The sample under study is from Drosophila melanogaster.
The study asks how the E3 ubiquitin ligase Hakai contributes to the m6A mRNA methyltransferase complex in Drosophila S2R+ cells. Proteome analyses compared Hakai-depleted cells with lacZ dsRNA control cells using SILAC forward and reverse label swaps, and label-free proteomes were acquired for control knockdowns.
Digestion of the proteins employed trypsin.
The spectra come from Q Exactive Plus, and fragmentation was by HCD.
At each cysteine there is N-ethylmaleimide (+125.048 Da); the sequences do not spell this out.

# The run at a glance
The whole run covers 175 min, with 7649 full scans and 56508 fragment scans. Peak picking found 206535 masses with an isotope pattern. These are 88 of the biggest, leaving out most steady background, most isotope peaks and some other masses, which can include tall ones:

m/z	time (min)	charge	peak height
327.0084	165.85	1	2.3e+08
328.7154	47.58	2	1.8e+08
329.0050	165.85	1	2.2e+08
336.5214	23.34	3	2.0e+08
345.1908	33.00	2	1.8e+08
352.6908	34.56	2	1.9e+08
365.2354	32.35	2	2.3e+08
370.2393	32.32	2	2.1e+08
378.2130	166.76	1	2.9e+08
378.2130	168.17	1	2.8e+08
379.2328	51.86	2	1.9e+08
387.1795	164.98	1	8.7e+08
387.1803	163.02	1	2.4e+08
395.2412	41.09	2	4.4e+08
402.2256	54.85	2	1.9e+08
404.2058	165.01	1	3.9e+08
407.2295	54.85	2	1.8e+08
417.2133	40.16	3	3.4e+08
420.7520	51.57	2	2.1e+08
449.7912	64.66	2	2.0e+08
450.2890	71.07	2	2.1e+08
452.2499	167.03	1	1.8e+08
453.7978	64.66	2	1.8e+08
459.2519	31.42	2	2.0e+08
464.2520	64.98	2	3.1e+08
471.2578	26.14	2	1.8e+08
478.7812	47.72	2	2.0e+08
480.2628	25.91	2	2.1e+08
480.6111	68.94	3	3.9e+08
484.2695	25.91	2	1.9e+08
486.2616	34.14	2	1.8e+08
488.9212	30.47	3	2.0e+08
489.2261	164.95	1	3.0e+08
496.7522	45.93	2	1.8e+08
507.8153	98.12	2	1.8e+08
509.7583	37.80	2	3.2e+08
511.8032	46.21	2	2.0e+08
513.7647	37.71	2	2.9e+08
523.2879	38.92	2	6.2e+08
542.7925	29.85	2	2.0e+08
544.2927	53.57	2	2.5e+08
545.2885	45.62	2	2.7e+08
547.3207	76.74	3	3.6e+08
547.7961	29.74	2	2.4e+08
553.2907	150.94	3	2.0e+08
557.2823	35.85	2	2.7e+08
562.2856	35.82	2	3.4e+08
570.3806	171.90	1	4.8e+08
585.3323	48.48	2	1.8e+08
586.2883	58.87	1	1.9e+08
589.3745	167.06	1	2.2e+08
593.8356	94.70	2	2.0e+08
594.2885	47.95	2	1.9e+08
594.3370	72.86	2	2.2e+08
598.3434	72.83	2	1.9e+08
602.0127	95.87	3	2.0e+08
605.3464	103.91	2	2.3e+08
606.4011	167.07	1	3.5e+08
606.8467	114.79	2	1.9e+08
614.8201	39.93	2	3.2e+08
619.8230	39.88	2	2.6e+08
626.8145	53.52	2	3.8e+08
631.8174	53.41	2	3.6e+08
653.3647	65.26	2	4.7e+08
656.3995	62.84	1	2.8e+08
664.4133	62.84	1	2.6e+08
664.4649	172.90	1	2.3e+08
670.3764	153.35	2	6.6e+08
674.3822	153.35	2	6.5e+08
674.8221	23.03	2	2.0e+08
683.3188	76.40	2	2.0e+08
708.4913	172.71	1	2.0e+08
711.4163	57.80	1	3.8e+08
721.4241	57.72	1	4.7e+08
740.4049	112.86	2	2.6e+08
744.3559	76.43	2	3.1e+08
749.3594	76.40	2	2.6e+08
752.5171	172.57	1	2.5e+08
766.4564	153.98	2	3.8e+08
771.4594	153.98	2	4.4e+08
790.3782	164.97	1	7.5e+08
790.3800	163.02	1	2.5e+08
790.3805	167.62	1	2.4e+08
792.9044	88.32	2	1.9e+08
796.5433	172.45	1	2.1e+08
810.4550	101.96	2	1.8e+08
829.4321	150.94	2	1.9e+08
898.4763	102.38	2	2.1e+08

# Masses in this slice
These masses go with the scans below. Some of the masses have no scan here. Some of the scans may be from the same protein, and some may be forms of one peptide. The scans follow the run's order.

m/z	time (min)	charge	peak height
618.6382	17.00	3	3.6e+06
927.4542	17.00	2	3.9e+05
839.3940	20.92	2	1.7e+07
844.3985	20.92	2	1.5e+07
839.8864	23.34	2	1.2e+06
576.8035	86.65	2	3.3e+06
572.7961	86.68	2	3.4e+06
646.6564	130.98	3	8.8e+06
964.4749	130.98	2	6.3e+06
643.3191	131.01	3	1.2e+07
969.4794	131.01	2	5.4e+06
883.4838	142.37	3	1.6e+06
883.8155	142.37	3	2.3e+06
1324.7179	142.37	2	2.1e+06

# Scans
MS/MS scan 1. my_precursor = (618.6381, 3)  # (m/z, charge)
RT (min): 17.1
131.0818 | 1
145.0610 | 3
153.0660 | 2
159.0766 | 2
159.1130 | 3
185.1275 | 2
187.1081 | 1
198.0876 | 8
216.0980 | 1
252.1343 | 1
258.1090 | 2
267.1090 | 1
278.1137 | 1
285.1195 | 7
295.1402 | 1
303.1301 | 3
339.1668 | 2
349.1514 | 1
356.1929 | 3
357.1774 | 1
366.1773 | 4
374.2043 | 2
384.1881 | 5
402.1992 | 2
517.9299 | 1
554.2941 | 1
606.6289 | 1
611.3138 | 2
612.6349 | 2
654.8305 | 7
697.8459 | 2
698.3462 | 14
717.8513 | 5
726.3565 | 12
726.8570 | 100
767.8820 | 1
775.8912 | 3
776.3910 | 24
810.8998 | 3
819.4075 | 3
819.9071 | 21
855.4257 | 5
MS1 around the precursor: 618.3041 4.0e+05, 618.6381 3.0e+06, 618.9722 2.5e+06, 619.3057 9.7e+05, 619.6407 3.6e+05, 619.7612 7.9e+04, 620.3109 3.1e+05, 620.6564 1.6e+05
Proposed sequence: GSASVGSSNANTSNTPAR[+10.0083]R[+10.0083]
Confidence in the match: confident
Protein: Transcription factor kayak, isoforms A/B/F (kay, P21525)
Labelled peaks:
131.0818 | 1 [internal SA-CO]
145.0610 | 3 [b2]
153.0660 | 2 [unknown]
159.0766 | 2 [internal SA]
159.1130 | 3 [internal SV-CO]
185.1275 | 2 [y1]
187.1081 | 1 [internal SV]
198.0876 | 8 [b3-H2O]
216.0980 | 1 [b3]
252.1343 | 1 [unknown]
258.1090 | 2 [unknown]
267.1090 | 1 [unknown]
278.1137 | 1 [unknown]
285.1195 | 7 [b4-H2O]
295.1402 | 1 [unknown]
303.1301 | 3 [b4]
339.1668 | 2 [unknown]
349.1514 | 1 [unknown]
356.1929 | 3 [unknown]
357.1774 | 1 [unknown]
366.1773 | 4 [unknown]
374.2043 | 2 [a5]
384.1881 | 5 [b5-H2O]
402.1992 | 2 [b5]
517.9299 | 1 [unknown]
554.2941 | 1 [y10++]
606.6289 | 1 [unknown]
611.3138 | 2 [y11++]
612.6349 | 2 [precursor-H2O+++]
654.8305 | 7 [y12++]
697.8459 | 2 [unknown]
698.3462 | 14 [y13++]
717.8513 | 5 [y14-H2O++]
726.3565 | 12 [unknown]
726.8570 | 100 [y14++]
767.8820 | 1 [y15-NH3++]
775.8912 | 3 [unknown]
776.3910 | 24 [y15++]
810.8998 | 3 [y16-H2O++]
819.4075 | 3 [unknown]
819.9071 | 21 [y16++]
855.4257 | 5 [y17++]

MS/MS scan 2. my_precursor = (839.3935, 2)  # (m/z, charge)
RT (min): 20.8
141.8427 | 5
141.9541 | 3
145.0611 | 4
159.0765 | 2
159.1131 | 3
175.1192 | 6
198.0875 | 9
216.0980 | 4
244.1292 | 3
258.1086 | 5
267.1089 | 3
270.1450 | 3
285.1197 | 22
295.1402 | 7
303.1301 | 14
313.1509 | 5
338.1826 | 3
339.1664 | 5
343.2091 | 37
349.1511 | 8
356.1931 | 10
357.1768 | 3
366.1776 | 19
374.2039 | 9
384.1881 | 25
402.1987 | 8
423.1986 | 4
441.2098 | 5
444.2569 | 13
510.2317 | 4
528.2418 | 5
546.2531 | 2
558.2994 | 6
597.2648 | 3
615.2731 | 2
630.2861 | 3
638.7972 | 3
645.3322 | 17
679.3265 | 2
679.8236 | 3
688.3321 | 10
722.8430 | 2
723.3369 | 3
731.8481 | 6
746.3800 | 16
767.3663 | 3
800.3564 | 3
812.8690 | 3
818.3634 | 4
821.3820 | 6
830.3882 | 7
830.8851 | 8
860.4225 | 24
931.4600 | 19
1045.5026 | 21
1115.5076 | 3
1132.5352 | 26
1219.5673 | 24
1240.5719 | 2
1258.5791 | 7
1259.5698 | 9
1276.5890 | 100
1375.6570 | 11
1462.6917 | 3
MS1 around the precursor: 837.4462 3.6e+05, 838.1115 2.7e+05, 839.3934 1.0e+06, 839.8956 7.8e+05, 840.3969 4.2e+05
Compared with scan 1, this peptide measures about 176.12 Da lighter. Shared peaks include scan 1's b2, b3, b4 and b5. Shifted by that mass, divided by the ion's charge: that scan's y14++ to 638.7972 (y13++ here), y15++ to 688.3321 (y14++ here), y16++ to 731.8481 (y15++ here), y17++ to 767.3663 (y16++ here).
Proposed sequence: GSASVGSSNANTSNTPAR
Confidence in the match: confident
Protein: Transcription factor kayak, isoforms A/B/F (kay, P21525)
Labelled peaks:
141.8427 | 5 [unknown]
141.9541 | 3 [unknown]
145.0611 | 4 [b2]
159.0765 | 2 [internal SA]
159.1131 | 3 [unknown]
175.1192 | 6 [y1]
198.0875 | 9 [b3-H2O]
216.0980 | 4 [b3]
244.1292 | 3 [internal SVG]
258.1086 | 5 [unknown]
267.1089 | 3 [unknown]
270.1450 | 3 [internal TPA]
285.1197 | 22 [b4-H2O]
295.1402 | 7 [internal NTP-H2O]
303.1301 | 14 [b4]
313.1509 | 5 [internal NTP]
338.1826 | 3 [unknown]
339.1664 | 5 [unknown]
343.2091 | 37 [y3]
349.1511 | 8 [unknown]
356.1931 | 10 [unknown]
357.1768 | 3 [unknown]
366.1776 | 19 [unknown]
374.2039 | 9 [a5]
384.1881 | 25 [b5-H2O]
402.1987 | 8 [b5]
423.1986 | 4 [unknown]
441.2098 | 5 [b6-H2O]
444.2569 | 13 [y4]
510.2317 | 4 [unknown]
528.2418 | 5 [b7-H2O]
546.2531 | 2 [b7]
558.2994 | 6 [y5]
597.2648 | 3 [unknown]
615.2731 | 2 [b8-H2O]
630.2861 | 3 [y13-NH3++]
638.7972 | 3 [y13++]
645.3322 | 17 [y6]
679.3265 | 2 [y14-H2O++]
679.8236 | 3 [y14-NH3++]
688.3321 | 10 [y14++]
722.8430 | 2 [y15-H2O++]
723.3369 | 3 [y15-NH3++]
731.8481 | 6 [y15++]
746.3800 | 16 [y7]
767.3663 | 3 [y16++]
800.3564 | 3 [b10-H2O]
812.8690 | 3 [unknown]
818.3634 | 4 [b10]
821.3820 | 6 [unknown]
830.3882 | 7 [precursor-H2O++]
830.8851 | 8 [precursor-NH3++]
860.4225 | 24 [y8]
931.4600 | 19 [y9]
1045.5026 | 21 [y10]
1115.5076 | 3 [y11-NH3]
1132.5352 | 26 [y11]
1219.5673 | 24 [y12]
1240.5719 | 2 [unknown]
1258.5791 | 7 [y13-H2O]
1259.5698 | 9 [y13-NH3]
1276.5890 | 100 [y13]
1375.6570 | 11 [y14]
1462.6917 | 3 [y15]

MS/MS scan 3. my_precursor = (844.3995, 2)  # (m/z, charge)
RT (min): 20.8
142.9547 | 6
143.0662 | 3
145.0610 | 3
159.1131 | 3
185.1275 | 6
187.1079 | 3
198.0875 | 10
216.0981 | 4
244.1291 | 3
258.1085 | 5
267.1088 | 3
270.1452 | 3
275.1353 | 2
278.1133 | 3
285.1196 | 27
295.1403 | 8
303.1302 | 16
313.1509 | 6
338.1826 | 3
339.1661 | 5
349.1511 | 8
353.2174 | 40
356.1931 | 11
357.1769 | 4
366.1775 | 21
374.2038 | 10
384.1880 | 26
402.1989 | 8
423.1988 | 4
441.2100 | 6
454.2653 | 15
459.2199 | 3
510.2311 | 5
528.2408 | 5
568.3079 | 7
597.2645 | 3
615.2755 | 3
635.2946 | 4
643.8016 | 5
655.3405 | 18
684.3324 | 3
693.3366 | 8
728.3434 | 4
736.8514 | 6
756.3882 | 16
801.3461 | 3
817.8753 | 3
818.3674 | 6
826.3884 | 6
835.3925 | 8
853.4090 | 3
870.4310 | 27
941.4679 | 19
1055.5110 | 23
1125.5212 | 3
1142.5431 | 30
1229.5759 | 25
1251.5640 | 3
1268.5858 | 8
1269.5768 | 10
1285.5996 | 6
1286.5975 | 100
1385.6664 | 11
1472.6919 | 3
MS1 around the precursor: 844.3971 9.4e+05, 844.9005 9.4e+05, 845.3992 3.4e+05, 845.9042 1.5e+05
Compared with scan 2, the neutral mass is about 10.01 Da heavier. The peaks in common include that scan's b2, b3, b4, b5 and b10. Moved by the same mass: scan 2's y1 to 185.1275, y3 to 353.2174, y4 to 454.2653, y5 to 568.3079, y6 to 655.3405.
Proposed sequence: GSASVGSSNANTSNTPAR[+10.0083]
Confidence in the match: confident
Protein: Transcription factor kayak, isoforms A/B/F (kay, P21525)
Labelled peaks:
142.9547 | 6 [unknown]
143.0662 | 3 [unknown]
145.0610 | 3 [b2]
159.1131 | 3 [internal SV-CO]
185.1275 | 6 [y1]
187.1079 | 3 [internal SV]
198.0875 | 10 [b3-H2O]
216.0981 | 4 [b3]
244.1291 | 3 [internal SVG]
258.1085 | 5 [unknown]
267.1088 | 3 [unknown]
270.1452 | 3 [internal TPA]
275.1353 | 2 [a4]
278.1133 | 3 [unknown]
285.1196 | 27 [b4-H2O]
295.1403 | 8 [internal NTP-H2O]
303.1302 | 16 [b4]
313.1509 | 6 [internal NTP]
338.1826 | 3 [unknown]
339.1661 | 5 [unknown]
349.1511 | 8 [unknown]
353.2174 | 40 [y3]
356.1931 | 11 [unknown]
357.1769 | 4 [unknown]
366.1775 | 21 [unknown]
374.2038 | 10 [a5]
384.1880 | 26 [b5-H2O]
402.1989 | 8 [b5]
423.1988 | 4 [unknown]
441.2100 | 6 [b6-H2O]
454.2653 | 15 [y4]
459.2199 | 3 [b6]
510.2311 | 5 [unknown]
528.2408 | 5 [b7-H2O]
568.3079 | 7 [y5]
597.2645 | 3 [unknown]
615.2755 | 3 [b8-H2O]
635.2946 | 4 [y13-NH3++]
643.8016 | 5 [y13++]
655.3405 | 18 [y6]
684.3324 | 3 [y14-H2O++]
693.3366 | 8 [y14++]
728.3434 | 4 [y15-NH3++]
736.8514 | 6 [y15++]
756.3882 | 16 [y7]
801.3461 | 3 [unknown]
817.8753 | 3 [unknown]
818.3674 | 6 [b10]
826.3884 | 6 [unknown]
835.3925 | 8 [precursor-H2O++]
853.4090 | 3 [y8-NH3]
870.4310 | 27 [y8]
941.4679 | 19 [y9]
1055.5110 | 23 [y10]
1125.5212 | 3 [y11-NH3]
1142.5431 | 30 [y11]
1229.5759 | 25 [y12]
1251.5640 | 3 [unknown]
1268.5858 | 8 [y13-H2O]
1269.5768 | 10 [y13-NH3]
1285.5996 | 6 [unknown]
1286.5975 | 100 [y13]
1385.6664 | 11 [y14]
1472.6919 | 3 [y15]

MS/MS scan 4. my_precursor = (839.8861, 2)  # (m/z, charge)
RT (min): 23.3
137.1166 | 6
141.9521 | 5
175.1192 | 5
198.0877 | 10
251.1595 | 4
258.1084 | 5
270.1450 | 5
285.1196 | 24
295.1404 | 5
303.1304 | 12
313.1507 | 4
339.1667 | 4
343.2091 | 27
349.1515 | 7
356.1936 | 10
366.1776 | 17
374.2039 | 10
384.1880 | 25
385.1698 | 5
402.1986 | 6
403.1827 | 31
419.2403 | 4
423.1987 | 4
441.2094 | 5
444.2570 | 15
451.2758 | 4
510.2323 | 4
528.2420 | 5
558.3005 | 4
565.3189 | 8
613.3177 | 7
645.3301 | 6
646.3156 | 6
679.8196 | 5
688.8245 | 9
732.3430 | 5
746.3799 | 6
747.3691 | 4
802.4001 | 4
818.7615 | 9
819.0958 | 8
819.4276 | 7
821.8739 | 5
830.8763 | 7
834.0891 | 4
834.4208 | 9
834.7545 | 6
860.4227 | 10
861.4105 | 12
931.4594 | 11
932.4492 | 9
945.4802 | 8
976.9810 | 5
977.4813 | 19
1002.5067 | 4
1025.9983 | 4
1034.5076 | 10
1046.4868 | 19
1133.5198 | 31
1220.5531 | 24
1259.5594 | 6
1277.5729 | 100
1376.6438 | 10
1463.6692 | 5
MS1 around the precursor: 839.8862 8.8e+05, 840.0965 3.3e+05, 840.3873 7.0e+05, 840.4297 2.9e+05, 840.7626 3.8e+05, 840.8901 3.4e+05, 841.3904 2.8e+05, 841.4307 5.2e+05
Against scan 2, this peptide measures about 0.99 Da heavier. The peaks in common include that scan's y1, y3, y4, y5, y6, y7, y8 and y9. Moved by the same mass: that scan's y10 to 1046.4868, y11 to 1133.5198, y12 to 1220.5531, y13 to 1277.5729, y14 to 1376.6438.
Proposed sequence: GSASVGSSN[+0.9840]ANTSNTPAR
Confidence in the match: leaning
Other candidates: GSASVGSSNAN[+0.9840]TSNTPAR (doubtful)
Protein: Transcription factor kayak, isoforms A/B/F (kay, P21525)
Labelled peaks (top candidate):
137.1166 | 6 [unknown]
141.9521 | 5 [unknown]
175.1192 | 5 [y1]
198.0877 | 10 [b3-H2O]
251.1595 | 4 [unknown]
258.1084 | 5 [unknown]
270.1450 | 5 [internal TPA]
285.1196 | 24 [b4-H2O]
295.1404 | 5 [internal NTP-H2O]
303.1304 | 12 [b4]
313.1507 | 4 [internal NTP]
339.1667 | 4 [unknown]
343.2091 | 27 [y3]
349.1515 | 7 [unknown]
356.1936 | 10 [unknown]
366.1776 | 17 [unknown]
374.2039 | 10 [a5]
384.1880 | 25 [b5-H2O]
385.1698 | 5 [unknown]
402.1986 | 6 [b5]
403.1827 | 31 [unknown]
419.2403 | 4 [unknown]
423.1987 | 4 [unknown]
441.2094 | 5 [b6-H2O]
444.2570 | 15 [y4]
451.2758 | 4 [unknown]
510.2323 | 4 [unknown]
528.2420 | 5 [b7-H2O]
558.3005 | 4 [y5]
565.3189 | 8 [unknown]
613.3177 | 7 [unknown]
645.3301 | 6 [y6]
646.3156 | 6 [unknown]
679.8196 | 5 [y14-H2O++]
688.8245 | 9 [y14++]
732.3430 | 5 [y15++]
746.3799 | 6 [y7]
747.3691 | 4 [unknown]
802.4001 | 4 [unknown]
818.7615 | 9 [unknown]
819.0958 | 8 [unknown]
819.4276 | 7 [unknown]
821.8739 | 5 [unknown]
830.8763 | 7 [precursor-H2O++]
834.0891 | 4 [unknown]
834.4208 | 9 [unknown]
834.7545 | 6 [unknown]
860.4227 | 10 [y8]
861.4105 | 12 [unknown]
931.4594 | 11 [y9]
932.4492 | 9 [unknown]
945.4802 | 8 [unknown]
976.9810 | 5 [unknown]
977.4813 | 19 [unknown]
1002.5067 | 4 [unknown]
1025.9983 | 4 [unknown]
1034.5076 | 10 [unknown]
1046.4868 | 19 [y10]
1133.5198 | 31 [y11]
1220.5531 | 24 [y12]
1259.5594 | 6 [y13-H2O]
1277.5729 | 100 [y13]
1376.6438 | 10 [y14]
1463.6692 | 5 [y15]

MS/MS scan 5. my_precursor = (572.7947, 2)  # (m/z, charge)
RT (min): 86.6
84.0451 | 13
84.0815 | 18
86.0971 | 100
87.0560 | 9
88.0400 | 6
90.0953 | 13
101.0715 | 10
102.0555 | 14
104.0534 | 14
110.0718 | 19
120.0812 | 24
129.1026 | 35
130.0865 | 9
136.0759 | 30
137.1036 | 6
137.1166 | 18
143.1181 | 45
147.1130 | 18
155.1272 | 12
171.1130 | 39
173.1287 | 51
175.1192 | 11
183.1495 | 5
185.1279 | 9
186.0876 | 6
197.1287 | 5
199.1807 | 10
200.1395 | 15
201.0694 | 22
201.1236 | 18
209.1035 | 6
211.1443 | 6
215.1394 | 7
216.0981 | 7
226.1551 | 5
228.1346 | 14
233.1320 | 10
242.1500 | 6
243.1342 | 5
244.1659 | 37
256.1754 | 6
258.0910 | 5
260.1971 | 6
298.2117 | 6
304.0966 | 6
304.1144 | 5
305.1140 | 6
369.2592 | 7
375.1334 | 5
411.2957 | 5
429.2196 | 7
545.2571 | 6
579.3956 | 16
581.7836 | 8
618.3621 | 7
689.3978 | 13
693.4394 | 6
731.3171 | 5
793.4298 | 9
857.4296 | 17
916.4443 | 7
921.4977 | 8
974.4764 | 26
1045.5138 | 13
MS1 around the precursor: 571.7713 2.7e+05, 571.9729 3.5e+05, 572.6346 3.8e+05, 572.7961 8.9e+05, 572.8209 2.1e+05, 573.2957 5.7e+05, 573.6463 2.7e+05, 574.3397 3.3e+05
Proposed sequence: VAGCAGFAVPK
Confidence in the match: confident
Protein: Transcription factor kayak, isoforms A/B/F (kay, P21525)
Labelled peaks:
84.0451 | 13 [unknown]
84.0815 | 18 [Imm-K-NH3]
86.0971 | 100 [unknown]
87.0560 | 9 [unknown]
88.0400 | 6 [unknown]
90.0953 | 13 [unknown]
101.0715 | 10 [unknown]
102.0555 | 14 [unknown]
104.0534 | 14 [unknown]
110.0718 | 19 [unknown]
120.0812 | 24 [Imm-F]
129.1026 | 35 [y1-H2O]
130.0865 | 9 [y1-NH3]
136.0759 | 30 [unknown]
137.1036 | 6 [unknown]
137.1166 | 18 [unknown]
143.1181 | 45 [a2]
147.1130 | 18 [y1]
155.1272 | 12 [unknown]
171.1130 | 39 [b2]
173.1287 | 51 [unknown]
175.1192 | 11 [unknown]
183.1495 | 5 [unknown]
185.1279 | 9 [unknown]
186.0876 | 6 [unknown]
197.1287 | 5 [unknown]
199.1807 | 10 [unknown]
200.1395 | 15 [a3]
201.0694 | 22 [unknown]
201.1236 | 18 [unknown]
209.1035 | 6 [unknown]
211.1443 | 6 [unknown]
215.1394 | 7 [unknown]
216.0981 | 7 [unknown]
226.1551 | 5 [y2-H2O]
228.1346 | 14 [b3]
233.1320 | 10 [unknown]
242.1500 | 6 [unknown]
243.1342 | 5 [unknown]
244.1659 | 37 [y2]
256.1754 | 6 [unknown]
258.0910 | 5 [unknown]
260.1971 | 6 [unknown]
298.2117 | 6 [unknown]
304.0966 | 6 [unknown]
304.1144 | 5 [unknown]
305.1140 | 6 [unknown]
369.2592 | 7 [unknown]
375.1334 | 5 [unknown]
411.2957 | 5 [unknown]
429.2196 | 7 [unknown]
545.2571 | 6 [unknown]
579.3956 | 16 [unknown]
581.7836 | 8 [unknown]
618.3621 | 7 [y6]
689.3978 | 13 [y7]
693.4394 | 6 [unknown]
731.3171 | 5 [b7]
793.4298 | 9 [unknown]
857.4296 | 17 [unknown]
916.4443 | 7 [unknown]
921.4977 | 8 [unknown]
974.4764 | 26 [y9]
1045.5138 | 13 [y10]

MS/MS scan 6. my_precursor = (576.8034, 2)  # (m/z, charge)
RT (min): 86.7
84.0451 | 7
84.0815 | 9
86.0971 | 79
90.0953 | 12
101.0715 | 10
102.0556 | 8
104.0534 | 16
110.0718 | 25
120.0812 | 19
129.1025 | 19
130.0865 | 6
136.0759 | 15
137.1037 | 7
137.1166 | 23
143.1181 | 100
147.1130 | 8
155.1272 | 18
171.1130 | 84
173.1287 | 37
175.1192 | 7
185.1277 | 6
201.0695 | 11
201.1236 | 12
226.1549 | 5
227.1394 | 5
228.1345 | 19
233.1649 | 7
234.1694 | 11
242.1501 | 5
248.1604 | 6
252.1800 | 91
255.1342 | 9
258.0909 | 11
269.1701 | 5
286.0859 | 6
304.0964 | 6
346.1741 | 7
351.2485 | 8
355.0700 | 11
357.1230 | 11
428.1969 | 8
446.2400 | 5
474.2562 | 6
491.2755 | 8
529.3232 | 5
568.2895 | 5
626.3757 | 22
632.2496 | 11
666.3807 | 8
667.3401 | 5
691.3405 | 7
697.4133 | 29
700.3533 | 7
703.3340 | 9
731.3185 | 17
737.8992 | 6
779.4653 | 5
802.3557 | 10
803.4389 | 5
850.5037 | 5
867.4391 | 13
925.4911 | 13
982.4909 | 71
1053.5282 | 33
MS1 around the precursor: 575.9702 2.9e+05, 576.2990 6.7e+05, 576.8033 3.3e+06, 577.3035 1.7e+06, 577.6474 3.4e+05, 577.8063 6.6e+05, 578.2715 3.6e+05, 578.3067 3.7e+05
Relative to scan 5, the neutral mass is about 8.02 Da heavier. The peaks in common include that scan's b2, b3 and b7. Shifted by that mass: scan 5's y1 to 155.1272, y2 to 252.1800, y6 to 626.3757, y7 to 697.4133, y9 to 982.4909.
Proposed sequence: VAGCAGFAVPK[+8.0142]
Confidence in the match: confident
Protein: Transcription factor kayak, isoforms A/B/F (kay, P21525)
Labelled peaks:
84.0451 | 7 [unknown]
84.0815 | 9 [unknown]
86.0971 | 79 [unknown]
90.0953 | 12 [unknown]
101.0715 | 10 [unknown]
102.0556 | 8 [unknown]
104.0534 | 16 [unknown]
110.0718 | 25 [unknown]
120.0812 | 19 [Imm-F]
129.1025 | 19 [unknown]
130.0865 | 6 [unknown]
136.0759 | 15 [unknown]
137.1037 | 7 [unknown]
137.1166 | 23 [y1-H2O]
143.1181 | 100 [a2]
147.1130 | 8 [unknown]
155.1272 | 18 [y1]
171.1130 | 84 [b2]
173.1287 | 37 [unknown]
175.1192 | 7 [unknown]
185.1277 | 6 [unknown]
201.0695 | 11 [unknown]
201.1236 | 12 [unknown]
226.1549 | 5 [unknown]
227.1394 | 5 [unknown]
228.1345 | 19 [b3]
233.1649 | 7 [unknown]
234.1694 | 11 [y2-H2O]
242.1501 | 5 [unknown]
248.1604 | 6 [unknown]
252.1800 | 91 [y2]
255.1342 | 9 [unknown]
258.0909 | 11 [internal GC-CO]
269.1701 | 5 [unknown]
286.0859 | 6 [internal GC]
304.0964 | 6 [unknown]
346.1741 | 7 [unknown]
351.2485 | 8 [y3]
355.0700 | 11 [unknown]
357.1230 | 11 [internal AGC]
428.1969 | 8 [unknown]
446.2400 | 5 [unknown]
474.2562 | 6 [unknown]
491.2755 | 8 [unknown]
529.3232 | 5 [unknown]
568.2895 | 5 [precursor-NH3++]
626.3757 | 22 [y6]
632.2496 | 11 [unknown]
666.3807 | 8 [unknown]
667.3401 | 5 [unknown]
691.3405 | 7 [unknown]
697.4133 | 29 [y7]
700.3533 | 7 [unknown]
703.3340 | 9 [unknown]
731.3185 | 17 [b7]
737.8992 | 6 [unknown]
779.4653 | 5 [unknown]
802.3557 | 10 [b8]
803.4389 | 5 [unknown]
850.5037 | 5 [unknown]
867.4391 | 13 [unknown]
925.4911 | 13 [unknown]
982.4909 | 71 [y9]
1053.5282 | 33 [y10]

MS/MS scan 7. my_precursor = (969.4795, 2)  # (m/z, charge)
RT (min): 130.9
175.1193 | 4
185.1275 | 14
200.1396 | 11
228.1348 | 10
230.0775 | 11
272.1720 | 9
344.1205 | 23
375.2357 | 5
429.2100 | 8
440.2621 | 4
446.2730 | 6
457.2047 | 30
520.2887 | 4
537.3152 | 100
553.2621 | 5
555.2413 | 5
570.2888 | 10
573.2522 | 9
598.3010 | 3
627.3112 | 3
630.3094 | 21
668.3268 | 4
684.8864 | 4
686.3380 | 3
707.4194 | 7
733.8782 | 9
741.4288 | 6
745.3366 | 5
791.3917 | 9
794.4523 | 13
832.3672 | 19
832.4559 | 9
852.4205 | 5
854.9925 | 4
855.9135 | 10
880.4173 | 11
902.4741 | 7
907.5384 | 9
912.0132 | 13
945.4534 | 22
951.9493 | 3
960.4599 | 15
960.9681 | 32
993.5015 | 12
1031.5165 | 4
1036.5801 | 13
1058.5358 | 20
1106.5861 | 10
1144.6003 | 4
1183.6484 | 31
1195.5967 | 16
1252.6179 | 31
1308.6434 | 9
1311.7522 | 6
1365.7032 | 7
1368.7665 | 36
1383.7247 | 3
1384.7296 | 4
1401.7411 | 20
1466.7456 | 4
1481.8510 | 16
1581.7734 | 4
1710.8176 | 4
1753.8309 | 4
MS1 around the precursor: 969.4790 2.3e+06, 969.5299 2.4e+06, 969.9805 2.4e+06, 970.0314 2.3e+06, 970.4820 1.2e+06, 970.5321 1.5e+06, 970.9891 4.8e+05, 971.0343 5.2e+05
Proposed sequence: NIEDTLGHLLSDTQTDR[+10.0083]
Confidence in the match: confident
Protein: Transcription factor kayak, isoforms A/B/F (kay, P21525)
Labelled peaks:
175.1193 | 4 [unknown]
185.1275 | 14 [y1]
200.1396 | 11 [a2]
228.1348 | 10 [b2]
230.0775 | 11 [unknown]
272.1720 | 9 [unknown]
344.1205 | 23 [unknown]
375.2357 | 5 [unknown]
429.2100 | 8 [unknown]
440.2621 | 4 [unknown]
446.2730 | 6 [unknown]
457.2047 | 30 [unknown]
520.2887 | 4 [unknown]
537.3152 | 100 [unknown]
553.2621 | 5 [unknown]
555.2413 | 5 [b5-H2O]
570.2888 | 10 [unknown]
573.2522 | 9 [b5]
598.3010 | 3 [y10++]
627.3112 | 3 [unknown]
630.3094 | 21 [y5]
668.3268 | 4 [b6-H2O]
684.8864 | 4 [unknown]
686.3380 | 3 [b6]
707.4194 | 7 [unknown]
733.8782 | 9 [y13++]
741.4288 | 6 [unknown]
745.3366 | 5 [y6]
791.3917 | 9 [y14++]
794.4523 | 13 [unknown]
832.3672 | 19 [y7]
832.4559 | 9 [unknown]
852.4205 | 5 [a8]
854.9925 | 4 [unknown]
855.9135 | 10 [y15++]
880.4173 | 11 [b8]
902.4741 | 7 [unknown]
907.5384 | 9 [unknown]
912.0132 | 13 [unknown]
945.4534 | 22 [y8]
951.9493 | 3 [unknown]
960.4599 | 15 [unknown]
960.9681 | 32 [precursor-NH3++]
993.5015 | 12 [b9]
1031.5165 | 4 [unknown]
1036.5801 | 13 [unknown]
1058.5358 | 20 [y9]
1106.5861 | 10 [b10]
1144.6003 | 4 [unknown]
1183.6484 | 31 [unknown]
1195.5967 | 16 [y10]
1252.6179 | 31 [y11]
1308.6434 | 9 [b12]
1311.7522 | 6 [unknown]
1365.7032 | 7 [y12]
1368.7665 | 36 [unknown]
1383.7247 | 3 [unknown]
1384.7296 | 4 [unknown]
1401.7411 | 20 [unknown]
1466.7456 | 4 [y13]
1481.8510 | 16 [unknown]
1581.7734 | 4 [y14]
1710.8176 | 4 [y15]
1753.8309 | 4 [b16]

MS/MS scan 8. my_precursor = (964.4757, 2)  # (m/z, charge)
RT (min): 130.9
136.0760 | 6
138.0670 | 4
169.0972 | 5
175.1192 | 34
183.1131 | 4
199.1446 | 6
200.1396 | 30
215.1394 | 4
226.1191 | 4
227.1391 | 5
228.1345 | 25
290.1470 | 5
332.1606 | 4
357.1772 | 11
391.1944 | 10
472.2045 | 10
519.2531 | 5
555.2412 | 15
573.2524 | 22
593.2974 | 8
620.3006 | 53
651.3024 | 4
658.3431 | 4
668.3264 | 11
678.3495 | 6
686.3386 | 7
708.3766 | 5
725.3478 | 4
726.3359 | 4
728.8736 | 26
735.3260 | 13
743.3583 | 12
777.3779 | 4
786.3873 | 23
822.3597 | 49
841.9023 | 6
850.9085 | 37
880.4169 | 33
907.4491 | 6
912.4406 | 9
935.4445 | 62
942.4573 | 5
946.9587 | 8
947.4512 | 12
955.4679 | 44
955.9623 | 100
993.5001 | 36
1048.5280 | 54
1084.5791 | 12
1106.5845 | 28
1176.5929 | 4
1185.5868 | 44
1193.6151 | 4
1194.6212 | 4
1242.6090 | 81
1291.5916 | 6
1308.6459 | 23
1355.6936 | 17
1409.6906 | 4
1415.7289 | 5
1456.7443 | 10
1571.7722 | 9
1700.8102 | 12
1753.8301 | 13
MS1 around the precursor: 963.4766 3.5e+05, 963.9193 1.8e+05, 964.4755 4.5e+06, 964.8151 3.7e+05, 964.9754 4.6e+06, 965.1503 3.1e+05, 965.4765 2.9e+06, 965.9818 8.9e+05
Against scan 7, this peptide measures about 10.01 Da lighter. Shared peaks include that scan's b2, b5, b6, b8, b9, b10, b12 and b16. Shifted by that mass: that scan's y1 to 175.1192, y5 to 620.3006, y6 to 735.3260, y7 to 822.3597, y8 to 935.4445.
Proposed sequence: NIEDTLGHLLSDTQTDR
Confidence in the match: confident
Protein: Transcription factor kayak, isoforms A/B/F (kay, P21525)
Labelled peaks:
136.0760 | 6 [unknown]
138.0670 | 4 [unknown]
169.0972 | 5 [unknown]
175.1192 | 34 [y1]
183.1131 | 4 [unknown]
199.1446 | 6 [unknown]
200.1396 | 30 [a2]
215.1394 | 4 [internal TL]
226.1191 | 4 [unknown]
227.1391 | 5 [unknown]
228.1345 | 25 [b2]
290.1470 | 5 [y2]
332.1606 | 4 [unknown]
357.1772 | 11 [b3]
391.1944 | 10 [y3]
472.2045 | 10 [b4]
519.2531 | 5 [y4]
555.2412 | 15 [b5-H2O]
573.2524 | 22 [b5]
593.2974 | 8 [y10++]
620.3006 | 53 [y5]
651.3024 | 4 [unknown]
658.3431 | 4 [a6]
668.3264 | 11 [b6-H2O]
678.3495 | 6 [y12++]
686.3386 | 7 [b6]
708.3766 | 5 [unknown]
725.3478 | 4 [b7-H2O]
726.3359 | 4 [b7-NH3]
728.8736 | 26 [y13++]
735.3260 | 13 [y6]
743.3583 | 12 [b7]
777.3779 | 4 [y14-H2O++]
786.3873 | 23 [y14++]
822.3597 | 49 [y7]
841.9023 | 6 [y15-H2O++]
850.9085 | 37 [y15++]
880.4169 | 33 [b8]
907.4491 | 6 [y16++]
912.4406 | 9 [unknown]
935.4445 | 62 [y8]
942.4573 | 5 [unknown]
946.9587 | 8 [unknown]
947.4512 | 12 [unknown]
955.4679 | 44 [precursor-H2O++]
955.9623 | 100 [precursor-NH3++]
993.5001 | 36 [b9]
1048.5280 | 54 [y9]
1084.5791 | 12 [unknown]
1106.5845 | 28 [b10]
1176.5929 | 4 [b11-NH3]
1185.5868 | 44 [y10]
1193.6151 | 4 [b11]
1194.6212 | 4 [b11 isotope]
1242.6090 | 81 [y11]
1291.5916 | 6 [unknown]
1308.6459 | 23 [b12]
1355.6936 | 17 [y12]
1409.6906 | 4 [b13]
1415.7289 | 5 [unknown]
1456.7443 | 10 [y13]
1571.7722 | 9 [y14]
1700.8102 | 12 [y15]
1753.8301 | 13 [b16]

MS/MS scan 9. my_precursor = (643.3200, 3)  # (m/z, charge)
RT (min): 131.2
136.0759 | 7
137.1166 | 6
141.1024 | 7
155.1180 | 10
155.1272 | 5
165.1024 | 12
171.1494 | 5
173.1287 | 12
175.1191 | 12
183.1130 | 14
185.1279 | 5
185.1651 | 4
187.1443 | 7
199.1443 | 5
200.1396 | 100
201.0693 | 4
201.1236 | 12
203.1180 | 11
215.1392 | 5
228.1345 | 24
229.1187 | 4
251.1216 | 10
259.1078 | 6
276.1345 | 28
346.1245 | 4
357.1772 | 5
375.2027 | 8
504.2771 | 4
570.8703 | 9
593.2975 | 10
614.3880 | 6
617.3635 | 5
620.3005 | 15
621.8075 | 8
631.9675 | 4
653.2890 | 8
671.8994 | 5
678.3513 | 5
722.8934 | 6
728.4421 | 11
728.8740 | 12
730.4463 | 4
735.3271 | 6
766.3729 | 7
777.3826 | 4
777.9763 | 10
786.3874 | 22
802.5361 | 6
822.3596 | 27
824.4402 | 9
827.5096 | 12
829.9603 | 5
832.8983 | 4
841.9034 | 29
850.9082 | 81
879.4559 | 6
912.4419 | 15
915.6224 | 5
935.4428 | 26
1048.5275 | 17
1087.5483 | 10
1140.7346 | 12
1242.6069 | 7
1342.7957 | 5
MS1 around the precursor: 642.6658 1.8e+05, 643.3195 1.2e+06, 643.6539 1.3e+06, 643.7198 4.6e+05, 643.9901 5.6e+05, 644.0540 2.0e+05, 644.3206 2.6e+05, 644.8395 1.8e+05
Same neutral mass as scan 8, in a different charge state and at about the same time. The peaks in common include that scan's y8, y9, y10++, y11, y12++, y13++, y14++ and y15++.
Proposed sequence: NIEDTLGHLLSDTQTDR
Confidence in the match: confident
Protein: Transcription factor kayak, isoforms A/B/F (kay, P21525)
Labelled peaks:
136.0759 | 7 [unknown]
137.1166 | 6 [unknown]
141.1024 | 7 [unknown]
155.1180 | 10 [unknown]
155.1272 | 5 [unknown]
165.1024 | 12 [unknown]
171.1494 | 5 [unknown]
173.1287 | 12 [internal LS-CO]
175.1191 | 12 [y1]
183.1130 | 14 [internal LS-H2O]
185.1279 | 5 [unknown]
185.1651 | 4 [unknown]
187.1443 | 7 [internal TL-CO]
199.1443 | 5 [unknown]
200.1396 | 100 [a2]
201.0693 | 4 [unknown]
201.1236 | 12 [internal LS]
203.1180 | 11 [unknown]
215.1392 | 5 [internal TL]
228.1345 | 24 [b2]
229.1187 | 4 [unknown]
251.1216 | 10 [y4-H2O++]
259.1078 | 6 [unknown]
276.1345 | 28 [unknown]
346.1245 | 4 [internal EDT]
357.1772 | 5 [b3]
375.2027 | 8 [unknown]
504.2771 | 4 [unknown]
570.8703 | 9 [unknown]
593.2975 | 10 [y10++]
614.3880 | 6 [unknown]
617.3635 | 5 [unknown]
620.3005 | 15 [y5]
621.8075 | 8 [y11++]
631.9675 | 4 [unknown]
653.2890 | 8 [unknown]
671.8994 | 5 [unknown]
678.3513 | 5 [y12++]
722.8934 | 6 [unknown]
728.4421 | 11 [unknown]
728.8740 | 12 [y13++]
730.4463 | 4 [unknown]
735.3271 | 6 [y6]
766.3729 | 7 [unknown]
777.3826 | 4 [y14-H2O++]
777.9763 | 10 [unknown]
786.3874 | 22 [y14++]
802.5361 | 6 [unknown]
822.3596 | 27 [y7]
824.4402 | 9 [unknown]
827.5096 | 12 [unknown]
829.9603 | 5 [unknown]
832.8983 | 4 [unknown]
841.9034 | 29 [y15-H2O++]
850.9082 | 81 [y15++]
879.4559 | 6 [unknown]
912.4419 | 15 [unknown]
915.6224 | 5 [unknown]
935.4428 | 26 [y8]
1048.5275 | 17 [y9]
1087.5483 | 10 [unknown]
1140.7346 | 12 [unknown]
1242.6069 | 7 [y11]
1342.7957 | 5 [unknown]

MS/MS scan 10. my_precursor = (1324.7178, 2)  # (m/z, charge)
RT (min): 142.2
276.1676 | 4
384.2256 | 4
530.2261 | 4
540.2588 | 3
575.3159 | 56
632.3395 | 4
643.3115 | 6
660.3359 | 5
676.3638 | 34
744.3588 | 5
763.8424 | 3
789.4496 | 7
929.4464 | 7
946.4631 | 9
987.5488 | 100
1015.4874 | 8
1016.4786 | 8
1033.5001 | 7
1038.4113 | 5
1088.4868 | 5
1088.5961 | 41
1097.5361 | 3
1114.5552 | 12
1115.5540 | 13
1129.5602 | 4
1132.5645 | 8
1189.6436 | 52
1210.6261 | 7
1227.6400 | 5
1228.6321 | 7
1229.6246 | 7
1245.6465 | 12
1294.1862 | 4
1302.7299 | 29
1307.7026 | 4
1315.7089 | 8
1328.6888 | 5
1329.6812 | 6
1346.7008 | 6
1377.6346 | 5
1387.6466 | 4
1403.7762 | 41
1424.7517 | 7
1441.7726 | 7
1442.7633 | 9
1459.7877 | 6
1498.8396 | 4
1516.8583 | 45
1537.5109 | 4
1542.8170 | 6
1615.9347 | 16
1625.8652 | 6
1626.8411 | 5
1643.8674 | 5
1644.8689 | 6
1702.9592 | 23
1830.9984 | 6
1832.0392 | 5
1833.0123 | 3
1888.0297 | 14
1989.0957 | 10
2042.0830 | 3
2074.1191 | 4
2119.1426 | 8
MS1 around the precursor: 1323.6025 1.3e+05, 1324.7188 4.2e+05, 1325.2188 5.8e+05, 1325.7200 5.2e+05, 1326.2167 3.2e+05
Proposed sequence: VLGNFETGQSVLTLTTPTLTPTTTR
Confidence in the match: confident
Protein: a variant or close relative of Transcription factor kayak, isoforms A/B/F (kay, P21525)
Labelled peaks:
276.1676 | 4 [y2]
384.2256 | 4 [b4]
530.2261 | 4 [unknown]
540.2588 | 3 [unknown]
575.3159 | 56 [y5]
632.3395 | 4 [a6]
643.3115 | 6 [b6-NH3]
660.3359 | 5 [b6]
676.3638 | 34 [y6]
744.3588 | 5 [b7-NH3]
763.8424 | 3 [unknown]
789.4496 | 7 [y7]
929.4464 | 7 [b9-NH3]
946.4631 | 9 [b9]
987.5488 | 100 [y9]
1015.4874 | 8 [b10-H2O]
1016.4786 | 8 [b10-NH3]
1033.5001 | 7 [b10]
1038.4113 | 5 [unknown]
1088.4868 | 5 [unknown]
1088.5961 | 41 [y10]
1097.5361 | 3 [unknown]
1114.5552 | 12 [b11-H2O]
1115.5540 | 13 [b11-H2O isotope]
1129.5602 | 4 [unknown]
1132.5645 | 8 [b11]
1189.6436 | 52 [y11]
1210.6261 | 7 [unknown]
1227.6400 | 5 [b12-H2O]
1228.6321 | 7 [b12-NH3]
1229.6246 | 7 [b12-NH3 isotope]
1245.6465 | 12 [b12]
1294.1862 | 4 [unknown]
1302.7299 | 29 [y12]
1307.7026 | 4 [unknown]
1315.7089 | 8 [precursor-H2O++]
1328.6888 | 5 [b13-H2O]
1329.6812 | 6 [b13-NH3]
1346.7008 | 6 [b13]
1377.6346 | 5 [unknown]
1387.6466 | 4 [unknown]
1403.7762 | 41 [y13]
1424.7517 | 7 [unknown]
1441.7726 | 7 [b14-H2O]
1442.7633 | 9 [b14-NH3]
1459.7877 | 6 [b14]
1498.8396 | 4 [y14-H2O]
1516.8583 | 45 [y14]
1537.5109 | 4 [unknown]
1542.8170 | 6 [b15-H2O]
1615.9347 | 16 [y15]
1625.8652 | 6 [unknown]
1626.8411 | 5 [unknown]
1643.8674 | 5 [b16-H2O]
1644.8689 | 6 [b16-NH3]
1702.9592 | 23 [y16]
1830.9984 | 6 [unknown]
1832.0392 | 5 [unknown]
1833.0123 | 3 [unknown]
1888.0297 | 14 [y18]
1989.0957 | 10 [y19]
2042.0830 | 3 [unknown]
2074.1191 | 4 [b20]
2119.1426 | 8 [unknown]

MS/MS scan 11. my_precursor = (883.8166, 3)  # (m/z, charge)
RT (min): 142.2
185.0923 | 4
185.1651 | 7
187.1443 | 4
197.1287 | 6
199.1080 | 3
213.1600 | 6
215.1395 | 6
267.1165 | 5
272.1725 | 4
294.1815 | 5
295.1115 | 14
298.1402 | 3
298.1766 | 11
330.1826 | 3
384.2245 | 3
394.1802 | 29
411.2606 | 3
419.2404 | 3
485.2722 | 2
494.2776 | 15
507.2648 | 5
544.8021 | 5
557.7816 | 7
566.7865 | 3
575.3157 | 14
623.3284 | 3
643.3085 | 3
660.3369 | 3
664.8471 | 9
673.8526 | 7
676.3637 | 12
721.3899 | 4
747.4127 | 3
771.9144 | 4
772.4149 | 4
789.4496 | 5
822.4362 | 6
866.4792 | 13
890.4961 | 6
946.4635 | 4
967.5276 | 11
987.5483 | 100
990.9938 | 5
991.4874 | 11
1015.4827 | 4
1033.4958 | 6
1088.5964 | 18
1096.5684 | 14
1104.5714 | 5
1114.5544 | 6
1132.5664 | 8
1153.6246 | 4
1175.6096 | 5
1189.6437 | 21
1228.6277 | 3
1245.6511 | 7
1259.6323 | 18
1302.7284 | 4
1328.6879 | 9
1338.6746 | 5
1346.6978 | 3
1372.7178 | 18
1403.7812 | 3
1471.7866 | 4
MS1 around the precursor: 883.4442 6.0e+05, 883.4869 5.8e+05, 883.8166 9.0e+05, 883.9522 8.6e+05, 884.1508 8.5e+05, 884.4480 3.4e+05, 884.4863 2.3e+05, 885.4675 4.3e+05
Proposed sequence: VLGNFETGQSVLTLTTPTLTPTTTR as its M+1 isotope
Confidence in the match: confident
Protein: a variant or close relative of Transcription factor kayak, isoforms A/B/F (kay, P21525)
Labelled peaks:
185.0923 | 4 [unknown]
185.1651 | 7 [a2]
187.1443 | 4 [internal LT-CO]
197.1287 | 6 [internal LT-H2O]
199.1080 | 3 [internal TP]
213.1600 | 6 [b2]
215.1395 | 6 [internal LT]
267.1165 | 5 [unknown]
272.1725 | 4 [unknown]
294.1815 | 5 [unknown]
295.1115 | 14 [unknown]
298.1402 | 3 [unknown]
298.1766 | 11 [unknown]
330.1826 | 3 [unknown]
384.2245 | 3 [b4]
394.1802 | 29 [unknown]
411.2606 | 3 [unknown]
419.2404 | 3 [unknown]
485.2722 | 2 [y9-H2O++]
494.2776 | 15 [y9++]
507.2648 | 5 [unknown]
544.8021 | 5 [y10++]
557.7816 | 7 [unknown]
566.7865 | 3 [unknown]
575.3157 | 14 [y5]
623.3284 | 3 [unknown]
643.3085 | 3 [b6-NH3]
660.3369 | 3 [b6]
664.8471 | 9 [unknown]
673.8526 | 7 [unknown]
676.3637 | 12 [y6]
721.3899 | 4 [unknown]
747.4127 | 3 [unknown]
771.9144 | 4 [unknown]
772.4149 | 4 [y7-NH3]
789.4496 | 5 [y7]
822.4362 | 6 [unknown]
866.4792 | 13 [unknown]
890.4961 | 6 [y8]
946.4635 | 4 [b9]
967.5276 | 11 [unknown]
987.5483 | 100 [y9]
990.9938 | 5 [unknown]
991.4874 | 11 [unknown]
1015.4827 | 4 [b10-H2O]
1033.4958 | 6 [b10]
1088.5964 | 18 [y10]
1096.5684 | 14 [unknown]
1104.5714 | 5 [a11]
1114.5544 | 6 [b11-H2O]
1132.5664 | 8 [b11]
1153.6246 | 4 [unknown]
1175.6096 | 5 [unknown]
1189.6437 | 21 [y11]
1228.6277 | 3 [b12-NH3]
1245.6511 | 7 [b12]
1259.6323 | 18 [unknown]
1302.7284 | 4 [y12]
1328.6879 | 9 [b13-H2O]
1338.6746 | 5 [unknown]
1346.6978 | 3 [b13]
1372.7178 | 18 [unknown]
1403.7812 | 3 [y13]
1471.7866 | 4 [unknown]

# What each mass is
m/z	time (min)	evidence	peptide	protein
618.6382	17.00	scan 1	GSASVGSSNANTSNTPAR[+10.0083]R[+10.0083]	kay
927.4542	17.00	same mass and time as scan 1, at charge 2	GSASVGSSNANTSNTPAR[+10.0083]R[+10.0083]	kay
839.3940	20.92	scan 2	GSASVGSSNANTSNTPAR	kay
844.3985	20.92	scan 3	GSASVGSSNANTSNTPAR[+10.0083]	kay
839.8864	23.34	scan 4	GSASVGSSN[+0.9840]ANTSNTPAR (site uncertain)	kay
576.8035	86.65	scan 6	VAGCAGFAVPK[+8.0142]	kay
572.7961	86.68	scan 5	VAGCAGFAVPK	kay
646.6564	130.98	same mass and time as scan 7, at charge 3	NIEDTLGHLLSDTQTDR[+10.0083]	kay
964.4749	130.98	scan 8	NIEDTLGHLLSDTQTDR	kay
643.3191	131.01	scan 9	NIEDTLGHLLSDTQTDR	kay
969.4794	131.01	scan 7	NIEDTLGHLLSDTQTDR[+10.0083]	kay
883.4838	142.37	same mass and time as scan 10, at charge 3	VLGNFETGQSVLTLTTPTLTPTTTR	a variant or close relative of kay
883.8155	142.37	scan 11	VLGNFETGQSVLTLTTPTLTPTTTR as its M+1 isotope	a variant or close relative of kay
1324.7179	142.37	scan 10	VLGNFETGQSVLTLTTPTLTPTTTR	a variant or close relative of kay

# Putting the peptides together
- Scans 1, 2, 3, 4, 5, 6, 7, 8, 9, 10 and 11: 5 peptides of Transcription factor kayak, isoforms A/B/F (kay, P21525) or of its close relatives.